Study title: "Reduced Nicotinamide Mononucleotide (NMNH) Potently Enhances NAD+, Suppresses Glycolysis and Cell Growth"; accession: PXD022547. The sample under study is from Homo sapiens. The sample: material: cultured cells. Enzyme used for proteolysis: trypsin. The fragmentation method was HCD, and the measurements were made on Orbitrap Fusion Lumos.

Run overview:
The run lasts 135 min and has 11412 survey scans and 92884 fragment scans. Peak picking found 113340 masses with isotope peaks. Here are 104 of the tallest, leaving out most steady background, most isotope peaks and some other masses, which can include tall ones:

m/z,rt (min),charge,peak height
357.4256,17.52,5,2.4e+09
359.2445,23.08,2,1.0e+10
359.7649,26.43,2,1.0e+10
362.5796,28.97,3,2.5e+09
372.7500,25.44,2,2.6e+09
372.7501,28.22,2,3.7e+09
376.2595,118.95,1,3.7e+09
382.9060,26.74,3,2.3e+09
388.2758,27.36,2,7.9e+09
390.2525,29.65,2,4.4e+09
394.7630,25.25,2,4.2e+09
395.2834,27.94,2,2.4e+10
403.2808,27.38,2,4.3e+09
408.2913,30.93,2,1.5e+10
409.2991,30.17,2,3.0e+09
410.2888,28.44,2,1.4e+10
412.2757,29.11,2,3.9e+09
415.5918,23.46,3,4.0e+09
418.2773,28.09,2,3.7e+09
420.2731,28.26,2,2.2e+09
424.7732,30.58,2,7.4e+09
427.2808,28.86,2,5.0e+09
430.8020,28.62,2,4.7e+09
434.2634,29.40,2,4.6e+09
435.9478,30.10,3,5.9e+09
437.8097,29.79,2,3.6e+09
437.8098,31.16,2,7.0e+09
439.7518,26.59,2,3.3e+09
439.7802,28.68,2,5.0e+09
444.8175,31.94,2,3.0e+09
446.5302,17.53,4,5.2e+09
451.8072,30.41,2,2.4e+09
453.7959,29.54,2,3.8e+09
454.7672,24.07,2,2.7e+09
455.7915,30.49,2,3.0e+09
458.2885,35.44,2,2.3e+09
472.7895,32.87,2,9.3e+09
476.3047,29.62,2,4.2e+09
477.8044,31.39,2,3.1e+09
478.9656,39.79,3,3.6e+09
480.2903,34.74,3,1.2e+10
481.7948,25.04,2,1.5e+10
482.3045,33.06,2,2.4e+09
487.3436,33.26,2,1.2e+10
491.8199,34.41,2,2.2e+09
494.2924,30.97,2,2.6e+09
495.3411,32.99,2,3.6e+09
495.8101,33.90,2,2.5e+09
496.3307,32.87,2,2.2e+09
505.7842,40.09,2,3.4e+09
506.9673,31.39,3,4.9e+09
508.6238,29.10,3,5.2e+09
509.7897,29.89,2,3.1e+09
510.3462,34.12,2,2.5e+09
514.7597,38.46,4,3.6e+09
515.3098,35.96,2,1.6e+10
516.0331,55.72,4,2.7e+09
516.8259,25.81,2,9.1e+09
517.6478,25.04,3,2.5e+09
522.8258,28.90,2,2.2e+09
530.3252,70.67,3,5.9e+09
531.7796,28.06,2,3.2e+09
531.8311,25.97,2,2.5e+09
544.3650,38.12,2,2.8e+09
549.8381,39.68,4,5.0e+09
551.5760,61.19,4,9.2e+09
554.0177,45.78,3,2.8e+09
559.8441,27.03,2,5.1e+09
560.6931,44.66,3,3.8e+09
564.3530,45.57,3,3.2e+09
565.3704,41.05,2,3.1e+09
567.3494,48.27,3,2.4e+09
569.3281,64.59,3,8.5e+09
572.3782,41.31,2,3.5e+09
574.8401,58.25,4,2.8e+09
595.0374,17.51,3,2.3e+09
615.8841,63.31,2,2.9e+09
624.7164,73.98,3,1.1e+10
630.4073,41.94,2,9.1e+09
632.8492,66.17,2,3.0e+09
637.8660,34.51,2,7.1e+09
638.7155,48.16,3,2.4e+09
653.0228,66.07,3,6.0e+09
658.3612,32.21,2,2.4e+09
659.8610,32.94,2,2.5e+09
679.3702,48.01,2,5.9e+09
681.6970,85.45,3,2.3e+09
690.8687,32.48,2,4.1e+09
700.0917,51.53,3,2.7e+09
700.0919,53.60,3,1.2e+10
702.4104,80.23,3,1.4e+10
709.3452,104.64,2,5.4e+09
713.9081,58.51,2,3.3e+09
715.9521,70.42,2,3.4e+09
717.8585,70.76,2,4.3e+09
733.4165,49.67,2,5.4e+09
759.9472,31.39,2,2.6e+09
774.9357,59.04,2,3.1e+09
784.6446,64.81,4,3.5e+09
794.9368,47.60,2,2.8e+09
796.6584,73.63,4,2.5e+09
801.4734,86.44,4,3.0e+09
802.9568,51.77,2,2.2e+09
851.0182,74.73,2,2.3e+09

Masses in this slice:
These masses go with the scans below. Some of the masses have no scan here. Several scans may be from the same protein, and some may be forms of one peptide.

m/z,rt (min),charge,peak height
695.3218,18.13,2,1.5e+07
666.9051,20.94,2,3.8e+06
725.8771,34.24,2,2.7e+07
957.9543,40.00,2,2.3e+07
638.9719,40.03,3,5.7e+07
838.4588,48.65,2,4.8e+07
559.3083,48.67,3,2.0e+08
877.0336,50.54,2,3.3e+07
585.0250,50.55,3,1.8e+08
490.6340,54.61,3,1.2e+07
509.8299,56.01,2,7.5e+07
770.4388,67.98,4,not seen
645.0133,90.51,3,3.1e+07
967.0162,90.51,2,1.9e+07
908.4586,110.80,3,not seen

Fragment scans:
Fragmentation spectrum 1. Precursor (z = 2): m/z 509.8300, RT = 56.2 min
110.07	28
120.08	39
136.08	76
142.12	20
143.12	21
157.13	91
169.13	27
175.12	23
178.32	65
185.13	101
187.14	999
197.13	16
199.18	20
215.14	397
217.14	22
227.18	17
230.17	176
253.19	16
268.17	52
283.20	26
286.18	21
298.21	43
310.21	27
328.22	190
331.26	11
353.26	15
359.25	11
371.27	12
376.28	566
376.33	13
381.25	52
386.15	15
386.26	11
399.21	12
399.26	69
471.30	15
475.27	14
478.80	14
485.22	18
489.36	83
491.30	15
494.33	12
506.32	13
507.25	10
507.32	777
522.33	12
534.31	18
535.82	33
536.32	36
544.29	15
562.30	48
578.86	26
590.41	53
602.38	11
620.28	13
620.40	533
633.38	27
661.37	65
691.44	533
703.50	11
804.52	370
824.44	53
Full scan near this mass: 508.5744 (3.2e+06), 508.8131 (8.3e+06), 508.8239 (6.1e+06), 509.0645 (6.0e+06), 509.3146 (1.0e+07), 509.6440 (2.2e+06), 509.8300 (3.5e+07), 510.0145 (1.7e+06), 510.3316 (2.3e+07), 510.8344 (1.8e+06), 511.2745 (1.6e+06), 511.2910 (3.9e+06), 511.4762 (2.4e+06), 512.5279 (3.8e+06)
Proposed peptides:
#1 TILALMK[TMT6plex]	firm
Source protein: Annexin A11 (ANXA11, P50995)
Fragment matches:
int(LA-CO): 157.13
int(LA): 185.13
a(2): 187.14
b(2)-H2O: 197.13
int(IL-CO): 199.18
b(2): 215.14
int(IL): 227.18
cleaved tag: 230.17
int(ILA): 298.21
b(3)-H2O: 310.21
b(3): 328.22
y(1)-NH3: 359.25
a(4): 371.27
y(1): 376.28
b(4)-H2O: 381.25
b(4): 399.26
b(5)-H2O: 494.33
y(2): 507.32
y(3): 620.40
y(4): 691.44
y(5): 804.52

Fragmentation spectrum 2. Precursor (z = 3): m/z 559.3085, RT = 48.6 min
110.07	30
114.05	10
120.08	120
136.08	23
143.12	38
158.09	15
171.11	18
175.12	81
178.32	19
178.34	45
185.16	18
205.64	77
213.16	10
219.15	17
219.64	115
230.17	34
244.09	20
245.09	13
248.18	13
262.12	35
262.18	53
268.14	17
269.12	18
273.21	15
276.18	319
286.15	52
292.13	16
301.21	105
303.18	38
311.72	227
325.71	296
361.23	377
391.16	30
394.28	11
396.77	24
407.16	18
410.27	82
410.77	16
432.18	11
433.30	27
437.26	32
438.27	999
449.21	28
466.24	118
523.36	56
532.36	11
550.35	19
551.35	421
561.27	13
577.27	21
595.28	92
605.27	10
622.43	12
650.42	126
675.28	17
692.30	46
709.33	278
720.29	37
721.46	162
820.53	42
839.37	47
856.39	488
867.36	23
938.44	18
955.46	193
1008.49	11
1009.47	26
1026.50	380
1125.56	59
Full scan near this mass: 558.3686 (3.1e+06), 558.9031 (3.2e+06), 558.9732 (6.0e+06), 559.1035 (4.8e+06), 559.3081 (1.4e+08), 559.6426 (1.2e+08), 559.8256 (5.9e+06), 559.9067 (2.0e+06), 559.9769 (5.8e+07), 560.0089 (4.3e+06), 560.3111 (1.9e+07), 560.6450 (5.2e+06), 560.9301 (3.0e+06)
Proposed peptides:
#1 [TMT6plex]-AHLVAVFNEYQR	firm
Source protein: Annexin A11 (ANXA11, P50995)
Fragment matches:
imm(H): 110.07
imm(F): 120.08
imm(Y): 136.08
int(VA-CO): 143.12
y(1)-NH3: 158.09
int(VA): 171.11
y(1): 175.12
int(LV-CO): 185.16
int(LV): 213.16
b(2)++: 219.64
cleaved tag: 230.17
int(NE): 244.09
int(FN): 262.12
a(1): 273.21
b(3)++: 276.18
y(2)-NH3: 286.15
int(YQ): 292.13
b(1): 301.21
y(2): 303.18
b(4)++: 325.71
b(5)++: 361.23
int(FNE): 391.16
int(NEY): 407.16
a(2): 410.27
b(6)++: 410.77
b(2): 438.27
y(3)-NH3: 449.21
y(3): 466.24
a(3): 523.36
b(3): 551.35
y(4)-H2O: 577.27
y(4): 595.28
a(4): 622.43
b(4): 650.42
y(5)-NH3: 692.30
y(5): 709.33
b(5): 721.46
b(6): 820.53
y(6)-NH3: 839.37
y(6): 856.39
y(7)-NH3: 938.44
y(7): 955.46
y(8)-H2O: 1008.49
y(8)-NH3: 1009.47
y(8): 1026.50
y(9): 1125.56

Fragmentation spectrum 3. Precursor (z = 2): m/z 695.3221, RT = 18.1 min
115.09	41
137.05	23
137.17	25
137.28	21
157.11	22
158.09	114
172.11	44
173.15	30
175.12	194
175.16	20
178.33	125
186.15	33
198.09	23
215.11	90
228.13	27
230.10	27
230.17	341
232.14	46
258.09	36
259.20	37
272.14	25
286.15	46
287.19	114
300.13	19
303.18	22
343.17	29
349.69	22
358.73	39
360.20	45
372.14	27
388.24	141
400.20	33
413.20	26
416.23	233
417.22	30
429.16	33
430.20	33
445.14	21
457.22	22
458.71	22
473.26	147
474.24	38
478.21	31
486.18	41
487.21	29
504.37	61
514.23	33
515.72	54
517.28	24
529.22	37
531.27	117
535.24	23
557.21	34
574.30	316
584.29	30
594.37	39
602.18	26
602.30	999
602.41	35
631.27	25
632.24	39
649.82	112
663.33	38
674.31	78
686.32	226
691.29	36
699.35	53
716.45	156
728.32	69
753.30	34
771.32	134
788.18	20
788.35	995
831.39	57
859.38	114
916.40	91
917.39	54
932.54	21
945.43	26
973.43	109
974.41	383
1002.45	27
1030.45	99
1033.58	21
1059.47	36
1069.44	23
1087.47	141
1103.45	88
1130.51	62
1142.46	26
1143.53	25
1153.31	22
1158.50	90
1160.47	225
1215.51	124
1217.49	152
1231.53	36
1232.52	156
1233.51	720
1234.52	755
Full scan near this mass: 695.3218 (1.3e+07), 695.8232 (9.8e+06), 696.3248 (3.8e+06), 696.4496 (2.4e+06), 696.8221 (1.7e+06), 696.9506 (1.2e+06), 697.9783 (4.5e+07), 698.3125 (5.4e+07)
Proposed peptides:
#1 [TMT6plex]-GEGEPC[Carbamidomethyl]GGGGAGR	firm
Source protein: Insulin-like growth factor-binding protein 7 (IGFBP7, Q16270)
Fragment matches:
y(1)-H2O: 157.11
y(1)-NH3: 158.09
y(1): 175.12
y(2)-NH3: 215.11
int(PC[Carbamidomethyl]-CO): 230.10
cleaved tag: 230.17
y(2): 232.14
int(PC[Carbamidomethyl]): 258.09
a(1): 259.20
y(3)-NH3: 286.15
b(1): 287.19
y(3): 303.18
y(4)-NH3: 343.17
y(4): 360.20
int(PC[Carbamidomethyl]GG): 372.14
a(2): 388.24
y(5)-NH3: 400.20
b(2): 416.23
y(5): 417.22
int(PC[Carbamidomethyl]GGG): 429.16
y(6)-NH3: 457.22
b(3): 473.26
y(6): 474.24
int(PC[Carbamidomethyl]GGGG): 486.18
y(7)-NH3: 514.23
y(7): 531.27
a(4): 574.30
b(4)-H2O: 584.29
b(4): 602.30
parent-H2O++: 686.32
y(8): 691.29
b(5): 699.35
y(9)-NH3: 771.32
y(9): 788.35
b(6): 859.38
b(7): 916.40
y(10): 917.39
a(8): 945.43
b(8): 973.43
y(11): 974.41
a(9): 1002.45
b(9): 1030.45
a(10): 1059.47
b(10): 1087.47
y(12): 1103.45
a(11): 1130.51
b(11): 1158.50

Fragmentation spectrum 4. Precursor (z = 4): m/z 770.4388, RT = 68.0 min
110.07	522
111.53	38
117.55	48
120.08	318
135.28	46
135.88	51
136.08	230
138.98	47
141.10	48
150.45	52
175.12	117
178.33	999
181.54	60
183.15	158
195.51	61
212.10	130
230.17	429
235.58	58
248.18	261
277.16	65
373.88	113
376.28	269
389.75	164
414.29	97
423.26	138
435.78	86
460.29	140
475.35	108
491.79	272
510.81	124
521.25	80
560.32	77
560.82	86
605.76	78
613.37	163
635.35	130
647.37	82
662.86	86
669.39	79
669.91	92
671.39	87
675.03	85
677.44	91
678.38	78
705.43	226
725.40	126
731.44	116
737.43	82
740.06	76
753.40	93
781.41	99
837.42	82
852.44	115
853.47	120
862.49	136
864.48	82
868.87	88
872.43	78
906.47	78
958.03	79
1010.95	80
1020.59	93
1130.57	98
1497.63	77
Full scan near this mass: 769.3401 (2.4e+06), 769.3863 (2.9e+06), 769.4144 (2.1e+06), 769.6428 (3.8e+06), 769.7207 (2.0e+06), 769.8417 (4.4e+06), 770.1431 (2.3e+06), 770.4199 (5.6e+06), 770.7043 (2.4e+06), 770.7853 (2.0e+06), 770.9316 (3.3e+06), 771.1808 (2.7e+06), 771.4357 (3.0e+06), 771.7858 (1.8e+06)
Proposed peptides: not identified

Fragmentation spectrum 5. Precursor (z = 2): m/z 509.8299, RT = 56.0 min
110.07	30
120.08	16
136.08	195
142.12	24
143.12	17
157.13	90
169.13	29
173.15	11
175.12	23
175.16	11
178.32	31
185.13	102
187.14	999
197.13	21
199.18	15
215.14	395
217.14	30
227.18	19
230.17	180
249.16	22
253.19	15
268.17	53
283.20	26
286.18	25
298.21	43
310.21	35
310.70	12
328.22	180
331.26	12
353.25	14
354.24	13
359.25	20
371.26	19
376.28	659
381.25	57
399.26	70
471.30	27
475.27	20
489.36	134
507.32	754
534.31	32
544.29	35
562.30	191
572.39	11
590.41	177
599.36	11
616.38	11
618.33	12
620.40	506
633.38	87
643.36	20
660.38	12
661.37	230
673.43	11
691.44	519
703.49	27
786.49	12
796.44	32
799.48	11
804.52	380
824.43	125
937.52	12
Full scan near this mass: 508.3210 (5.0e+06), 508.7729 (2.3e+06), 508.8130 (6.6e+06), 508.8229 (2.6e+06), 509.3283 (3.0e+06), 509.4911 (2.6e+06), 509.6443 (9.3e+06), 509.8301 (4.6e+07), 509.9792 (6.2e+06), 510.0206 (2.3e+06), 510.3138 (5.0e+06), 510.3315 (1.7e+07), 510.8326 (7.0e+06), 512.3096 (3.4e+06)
Same precursor as scan 1 and at about the same time. The peaks in common include that scan's b(2), b(3), b(4), y(1), y(2), y(3), y(4) and y(5).
Proposed peptides:
#1 TILALMK[TMT6plex]	firm
Source protein: Annexin A11 (ANXA11, P50995)
Fragment matches:
int(LA-CO): 157.13
int(LA): 185.13
a(2): 187.14
b(2)-H2O: 197.13
int(IL-CO): 199.18
b(2): 215.14
int(IL): 227.18
cleaved tag: 230.17
int(ILA): 298.21
b(3)-H2O: 310.21
b(3): 328.22
y(1)-NH3: 359.25
a(4): 371.26
y(1): 376.28
b(4)-H2O: 381.25
b(4): 399.26
y(2): 507.32
y(3): 620.40
y(4)-H2O: 673.43
y(4): 691.44
y(5): 804.52

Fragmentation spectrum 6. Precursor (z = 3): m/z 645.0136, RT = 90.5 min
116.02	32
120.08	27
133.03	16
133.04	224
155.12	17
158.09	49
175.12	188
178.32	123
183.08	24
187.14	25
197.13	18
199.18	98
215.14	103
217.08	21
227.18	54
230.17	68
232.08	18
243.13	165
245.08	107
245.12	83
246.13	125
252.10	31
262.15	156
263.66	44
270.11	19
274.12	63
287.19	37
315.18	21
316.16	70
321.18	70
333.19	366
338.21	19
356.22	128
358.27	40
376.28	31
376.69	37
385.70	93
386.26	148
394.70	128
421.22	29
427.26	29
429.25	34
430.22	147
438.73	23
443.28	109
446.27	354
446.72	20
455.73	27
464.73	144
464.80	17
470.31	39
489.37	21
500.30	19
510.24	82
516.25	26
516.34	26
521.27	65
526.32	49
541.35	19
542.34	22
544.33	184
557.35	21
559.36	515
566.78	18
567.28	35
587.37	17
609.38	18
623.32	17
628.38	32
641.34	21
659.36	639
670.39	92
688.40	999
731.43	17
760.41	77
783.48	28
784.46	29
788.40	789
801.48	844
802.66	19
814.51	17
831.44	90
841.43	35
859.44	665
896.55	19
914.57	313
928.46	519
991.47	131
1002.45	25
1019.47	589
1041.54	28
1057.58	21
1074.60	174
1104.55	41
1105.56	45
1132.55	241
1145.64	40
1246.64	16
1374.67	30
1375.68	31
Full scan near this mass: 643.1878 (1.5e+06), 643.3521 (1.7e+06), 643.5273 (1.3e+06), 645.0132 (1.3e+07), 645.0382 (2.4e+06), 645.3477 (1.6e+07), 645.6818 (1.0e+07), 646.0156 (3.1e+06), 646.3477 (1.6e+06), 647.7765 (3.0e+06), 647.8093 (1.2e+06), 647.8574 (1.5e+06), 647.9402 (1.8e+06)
Proposed peptides:
#1 [TMT6plex]-GVGTDEAC[Carbamidomethyl]LIEILASR	firm
Source protein: Annexin A11 (ANXA11, P50995)
Fragment matches:
imm(C(cam)): 133.04
y(1)-NH3: 158.09
y(1): 175.12
int(LI-CO): 199.18
int(IE-CO): 215.14
int(TD): 217.08
int(LI): 227.18
cleaved tag: 230.17
int(AC[Carbamidomethyl]): 232.08
int(IE): 243.13
int(DE): 245.08
y(2)-NH3: 245.12
int(C[Carbamidomethyl]L-CO): 246.13
y(2): 262.15
int(C[Carbamidomethyl]L): 274.12
b(1): 287.19
y(3)-H2O: 315.18
y(3)-NH3: 316.16
y(3): 333.19
int(LIE-H2O): 338.21
int(LIE): 356.22
a(2): 358.27
b(2): 386.26
int(EILA): 427.26
y(4)-NH3: 429.25
b(3): 443.28
y(4): 446.27
int(C[Carbamidomethyl]LIE): 516.25
a(4): 516.34
b(4)-H2O: 526.32
y(5)-H2O: 541.35
b(4): 544.33
y(5): 559.36
b(5)-H2O: 641.34
b(5): 659.36
y(6)-H2O: 670.39
y(6): 688.40
a(6): 760.41
y(7)-H2O: 783.48
y(7)-NH3: 784.46
b(6): 788.40
y(7): 801.48
a(7): 831.44
b(7)-H2O: 841.43
b(7): 859.44
y(8)-H2O: 896.55
y(8): 914.57
a(8): 991.47
b(8): 1019.47
y(9)-NH3: 1057.58
y(9): 1074.60
a(9): 1104.55
a(9) isotope: 1105.56
b(9): 1132.55
y(10): 1145.64
b(11): 1374.67
b(11) isotope: 1375.68

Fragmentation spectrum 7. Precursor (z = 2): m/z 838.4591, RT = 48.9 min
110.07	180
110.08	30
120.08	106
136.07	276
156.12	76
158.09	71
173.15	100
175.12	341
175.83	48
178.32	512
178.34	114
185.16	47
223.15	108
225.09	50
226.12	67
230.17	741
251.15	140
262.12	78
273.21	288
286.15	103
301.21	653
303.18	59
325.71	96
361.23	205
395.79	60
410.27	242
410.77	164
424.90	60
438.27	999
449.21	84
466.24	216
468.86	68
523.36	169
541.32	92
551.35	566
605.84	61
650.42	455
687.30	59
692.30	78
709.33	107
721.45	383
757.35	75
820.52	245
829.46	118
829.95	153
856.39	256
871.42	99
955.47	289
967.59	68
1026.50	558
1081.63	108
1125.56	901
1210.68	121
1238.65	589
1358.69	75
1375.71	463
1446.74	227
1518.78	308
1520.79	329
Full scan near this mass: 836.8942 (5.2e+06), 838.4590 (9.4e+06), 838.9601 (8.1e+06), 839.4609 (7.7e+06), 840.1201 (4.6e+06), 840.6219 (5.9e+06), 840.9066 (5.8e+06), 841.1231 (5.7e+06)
The same neutral mass as scan 2, at another charge and at about the same time. The peaks in common include scan 2's y(1), y(2), y(3), y(5), y(6), y(7), y(8) and y(9).
Proposed peptides:
#1 [TMT6plex]-AHLVAVFNEYQR	firm
Source protein: Annexin A11 (ANXA11, P50995)
Fragment matches:
imm(H): 110.07
imm(F): 120.08
imm(Y): 136.07
y(1)-NH3: 158.09
y(1): 175.12
int(HL-CO): 223.15
cleaved tag: 230.17
int(HL): 251.15
int(FN): 262.12
a(1): 273.21
y(2)-NH3: 286.15
b(1): 301.21
y(2): 303.18
a(2): 410.27
b(6)++: 410.77
b(2): 438.27
y(3)-NH3: 449.21
y(3): 466.24
a(3): 523.36
b(8)++: 541.32
b(3): 551.35
b(9)++: 605.84
b(4): 650.42
y(5)-NH3: 692.30
y(5): 709.33
b(5): 721.45
b(6): 820.52
parent-H2O++: 829.46
parent-NH3++: 829.95
y(6): 856.39
y(7): 955.47
b(7): 967.59
y(8): 1026.50
b(8): 1081.63
y(9): 1125.56
b(9): 1210.68
y(10): 1238.65
y(11)-NH3: 1358.69
y(11): 1375.71

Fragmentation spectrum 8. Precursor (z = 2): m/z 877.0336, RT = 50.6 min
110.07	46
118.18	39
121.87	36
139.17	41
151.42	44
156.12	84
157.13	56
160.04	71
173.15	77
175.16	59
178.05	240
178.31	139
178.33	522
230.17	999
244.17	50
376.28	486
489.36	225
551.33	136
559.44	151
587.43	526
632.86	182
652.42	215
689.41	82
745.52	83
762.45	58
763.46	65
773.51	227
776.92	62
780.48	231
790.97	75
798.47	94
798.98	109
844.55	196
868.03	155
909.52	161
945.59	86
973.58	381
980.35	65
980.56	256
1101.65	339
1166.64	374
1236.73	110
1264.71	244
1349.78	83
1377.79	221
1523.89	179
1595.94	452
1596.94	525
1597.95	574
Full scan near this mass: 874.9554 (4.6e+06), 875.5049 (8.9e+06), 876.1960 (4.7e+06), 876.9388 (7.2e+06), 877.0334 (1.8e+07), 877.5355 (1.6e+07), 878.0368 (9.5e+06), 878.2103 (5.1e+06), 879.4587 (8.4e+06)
Proposed peptides:
#1 [TMT6plex]-K[TMT6plex]WAEQYLK[TMT6plex]	firm
Source protein: Endoplasmic reticulum resident protein 29 (ERP29, P30040)
Fragment matches:
cleaved tag: 230.17
y(1): 376.28
y(2): 489.36
b(5)++: 551.33
a(1): 559.44
b(1): 587.43
b(6)++: 632.86
y(3): 652.42
b(7)++: 689.41
a(2): 745.52
y(4)-NH3: 763.46
b(2): 773.51
y(4): 780.48
b(3): 844.55
parent-H2O++: 868.03
y(5): 909.52
a(4): 945.59
b(4): 973.58
y(6): 980.56
b(5): 1101.65
y(7): 1166.64
b(6): 1264.71
b(7): 1377.79

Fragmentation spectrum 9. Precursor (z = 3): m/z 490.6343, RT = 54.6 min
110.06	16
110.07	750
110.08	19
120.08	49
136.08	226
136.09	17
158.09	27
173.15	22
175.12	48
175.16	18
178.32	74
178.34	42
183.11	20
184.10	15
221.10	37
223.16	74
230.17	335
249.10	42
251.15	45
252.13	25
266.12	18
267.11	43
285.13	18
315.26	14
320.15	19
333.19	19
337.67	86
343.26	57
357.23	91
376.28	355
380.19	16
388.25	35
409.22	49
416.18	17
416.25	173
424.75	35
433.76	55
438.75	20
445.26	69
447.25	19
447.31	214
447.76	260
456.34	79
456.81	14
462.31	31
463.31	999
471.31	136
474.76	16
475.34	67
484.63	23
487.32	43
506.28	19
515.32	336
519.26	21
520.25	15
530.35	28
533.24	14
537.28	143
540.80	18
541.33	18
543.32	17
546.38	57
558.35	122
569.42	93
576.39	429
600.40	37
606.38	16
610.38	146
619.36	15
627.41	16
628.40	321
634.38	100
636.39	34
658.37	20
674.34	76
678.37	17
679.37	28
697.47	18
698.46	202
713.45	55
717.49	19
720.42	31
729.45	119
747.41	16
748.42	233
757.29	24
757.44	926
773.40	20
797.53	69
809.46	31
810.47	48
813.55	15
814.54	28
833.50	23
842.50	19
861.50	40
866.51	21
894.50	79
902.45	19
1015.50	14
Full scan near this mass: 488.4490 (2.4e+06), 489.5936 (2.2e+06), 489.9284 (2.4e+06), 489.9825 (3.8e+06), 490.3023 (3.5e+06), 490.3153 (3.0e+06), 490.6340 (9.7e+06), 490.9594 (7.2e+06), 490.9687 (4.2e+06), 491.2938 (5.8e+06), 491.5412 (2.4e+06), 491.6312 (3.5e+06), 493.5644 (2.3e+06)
Proposed peptides:
#1 [TMT6plex]-WVLEHISK[TMT6plex]	firm
Source protein: Nuclease EXOG, mitochondrial (EXOG, Q9Y2C4)
Fragment matches:
imm(H): 110.07
int(HI-CO): 223.16
cleaved tag: 230.17
int(EH-H2O): 249.10
int(HI): 251.15
int(EH): 267.11
y(4)++: 357.23
y(1): 376.28
int(LEH): 380.19
a(1): 388.25
b(1): 416.25
b(5)-H2O++: 438.75
b(5)++: 447.76
y(2): 463.31
parent-H2O+++: 484.63
a(2): 487.32
b(2): 515.32
y(3): 576.39
b(3): 628.40
y(4): 713.45
a(4): 729.45
b(4): 757.44
y(5): 842.50
a(5): 866.51
b(5): 894.50
Another precursor seems to contribute: [TMT6plex]-LILEVHQFSR/3 at m/z 490.96, with y(1) 175.12, y(3) 409.22, b(2) 456.34, y(4) 537.28, b(3) 569.42, y(5) 674.34, b(4) 698.46, y(6) 773.40, b(5) 797.53, y(7) 902.45

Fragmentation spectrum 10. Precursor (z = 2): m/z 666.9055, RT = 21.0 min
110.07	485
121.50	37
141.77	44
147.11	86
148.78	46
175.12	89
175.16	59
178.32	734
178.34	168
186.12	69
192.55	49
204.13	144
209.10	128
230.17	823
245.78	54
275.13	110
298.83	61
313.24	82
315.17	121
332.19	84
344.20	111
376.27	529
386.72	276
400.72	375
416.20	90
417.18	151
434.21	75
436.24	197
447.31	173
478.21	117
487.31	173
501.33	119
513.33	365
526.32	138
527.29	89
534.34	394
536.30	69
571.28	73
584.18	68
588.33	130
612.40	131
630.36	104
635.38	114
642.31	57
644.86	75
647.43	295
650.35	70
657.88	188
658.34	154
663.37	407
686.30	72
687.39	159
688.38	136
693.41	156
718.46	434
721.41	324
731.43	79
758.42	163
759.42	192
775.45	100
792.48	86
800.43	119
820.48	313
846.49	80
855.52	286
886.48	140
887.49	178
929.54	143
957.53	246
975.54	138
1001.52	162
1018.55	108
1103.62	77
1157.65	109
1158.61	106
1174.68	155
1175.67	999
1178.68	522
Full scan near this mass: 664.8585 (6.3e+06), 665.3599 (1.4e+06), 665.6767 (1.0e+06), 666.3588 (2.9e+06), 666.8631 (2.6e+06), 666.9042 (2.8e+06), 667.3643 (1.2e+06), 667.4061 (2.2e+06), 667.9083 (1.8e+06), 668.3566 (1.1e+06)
Proposed peptides:
#1 K[TMT6plex]EAYVHK[TMT6plex]	fair
#2 [TMT6plex]-KEAYVHK[TMT6plex]	speculative
Same sequence; the site is what is uncertain.
Source protein: Protein mago nashi homolog 2 (MAGOHB, Q96A72) (or a close relative)
Fragment matches (best match):
imm(H): 110.07
cleaved tag: 230.17
y(1): 376.27
b(2): 487.31
y(2): 513.33
y(3): 612.40
b(4): 721.41
y(4): 775.45
a(5): 792.48
b(5): 820.48
y(5): 846.49
a(6): 929.54
b(6): 957.53
y(6): 975.54

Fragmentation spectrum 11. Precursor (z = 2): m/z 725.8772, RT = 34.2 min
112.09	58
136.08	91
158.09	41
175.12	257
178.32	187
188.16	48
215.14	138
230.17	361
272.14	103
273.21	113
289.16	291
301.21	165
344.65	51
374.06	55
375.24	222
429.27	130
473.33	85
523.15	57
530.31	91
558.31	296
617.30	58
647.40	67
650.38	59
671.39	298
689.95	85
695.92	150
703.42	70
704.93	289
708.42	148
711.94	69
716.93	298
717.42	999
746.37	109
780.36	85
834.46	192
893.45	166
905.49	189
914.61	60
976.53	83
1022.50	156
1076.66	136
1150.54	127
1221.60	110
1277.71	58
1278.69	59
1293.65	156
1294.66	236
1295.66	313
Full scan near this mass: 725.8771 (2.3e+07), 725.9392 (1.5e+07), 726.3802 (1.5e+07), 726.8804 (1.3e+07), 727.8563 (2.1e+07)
Proposed peptides:
#1 [TMT6plex]-AQELYAAGENR	firm
Source protein: Annexin A11 (ANXA11, P50995)
Fragment matches:
imm(R-NH3): 112.09
imm(Y): 136.08
y(1)-NH3: 158.09
y(1): 175.12
cleaved tag: 230.17
y(2)-NH3: 272.14
a(1): 273.21
y(2): 289.16
b(1): 301.21
b(2): 429.27
a(3): 530.31
b(3): 558.31
y(6): 617.30
b(4): 671.39
y(7): 780.36
b(5): 834.46
y(8): 893.45
b(6): 905.49
b(7): 976.53
y(9): 1022.50
y(10): 1150.54

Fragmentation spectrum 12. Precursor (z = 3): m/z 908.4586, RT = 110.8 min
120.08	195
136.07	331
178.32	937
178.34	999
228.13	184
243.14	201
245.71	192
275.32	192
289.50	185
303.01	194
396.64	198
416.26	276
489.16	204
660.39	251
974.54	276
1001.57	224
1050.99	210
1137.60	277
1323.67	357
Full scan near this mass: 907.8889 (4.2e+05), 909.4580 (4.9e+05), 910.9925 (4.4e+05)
Proposed peptides: none found

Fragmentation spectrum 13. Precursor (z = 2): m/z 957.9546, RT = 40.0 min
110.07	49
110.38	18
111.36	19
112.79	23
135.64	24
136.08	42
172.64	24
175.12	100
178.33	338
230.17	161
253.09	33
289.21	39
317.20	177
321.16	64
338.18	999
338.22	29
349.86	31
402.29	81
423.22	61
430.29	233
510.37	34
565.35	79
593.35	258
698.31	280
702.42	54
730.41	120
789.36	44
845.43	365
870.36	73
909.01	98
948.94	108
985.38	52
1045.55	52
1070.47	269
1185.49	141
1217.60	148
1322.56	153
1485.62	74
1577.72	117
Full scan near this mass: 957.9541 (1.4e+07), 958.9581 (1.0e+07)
Proposed peptides:
#1 [TMT6plex]-SLYHDISGDTSGDYR	firm
Source protein: Annexin A11 (ANXA11, P50995)
Fragment matches:
imm(H): 110.07
imm(Y): 136.08
y(1): 175.12
cleaved tag: 230.17
int(HD): 253.09
a(1): 289.21
b(1): 317.20
y(2)-NH3: 321.16
y(2): 338.18
a(2): 402.29
b(2): 430.29
a(3): 565.35
b(3): 593.35
y(6): 698.31
a(4): 702.42
b(4): 730.41
b(13)++: 789.36
b(5): 845.43
y(8): 870.36
parent-H2O++: 948.94
b(7): 1045.55
y(10): 1070.47
y(11): 1185.49
b(9): 1217.60
y(12): 1322.56
y(13): 1485.62
b(13): 1577.72

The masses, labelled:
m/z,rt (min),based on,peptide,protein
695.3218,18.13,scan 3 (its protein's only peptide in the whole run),[TMT6plex]-GEGEPC[Carbamidomethyl]GGGGAGR,IGFBP7 (rests on one peptide)
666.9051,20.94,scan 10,K[TMT6plex]EAYVHK[TMT6plex] (site uncertain),MAGOHB (or a close relative)
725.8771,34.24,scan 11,[TMT6plex]-AQELYAAGENR,ANXA11
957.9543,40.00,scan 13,[TMT6plex]-SLYHDISGDTSGDYR,ANXA11
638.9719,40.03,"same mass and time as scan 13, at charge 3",[TMT6plex]-SLYHDISGDTSGDYR,ANXA11
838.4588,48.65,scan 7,[TMT6plex]-AHLVAVFNEYQR,ANXA11
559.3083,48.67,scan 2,[TMT6plex]-AHLVAVFNEYQR,ANXA11
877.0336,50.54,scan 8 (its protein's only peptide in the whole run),[TMT6plex]-K[TMT6plex]WAEQYLK[TMT6plex],ERP29 (rests on one peptide)
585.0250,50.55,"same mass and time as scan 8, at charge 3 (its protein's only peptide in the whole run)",[TMT6plex]-K[TMT6plex]WAEQYLK[TMT6plex],ERP29 (rests on one peptide)
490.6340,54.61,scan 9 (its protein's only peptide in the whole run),[TMT6plex]-WVLEHISK[TMT6plex],EXOG (rests on one peptide)
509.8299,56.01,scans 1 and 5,TILALMK[TMT6plex],ANXA11
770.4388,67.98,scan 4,no label,-
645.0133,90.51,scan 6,[TMT6plex]-GVGTDEAC[Carbamidomethyl]LIEILASR,ANXA11
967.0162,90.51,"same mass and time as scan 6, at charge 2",[TMT6plex]-GVGTDEAC[Carbamidomethyl]LIEILASR,ANXA11
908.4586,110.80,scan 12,no label,-

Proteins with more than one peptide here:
- Scans 1, 2, 5, 6, 7, 11 and 13: 5 peptides of Annexin A11 (ANXA11, P50995). These scans cover residues 265-271, 287-302, 361-371, 389-400 and 480-494 of its 505 residues.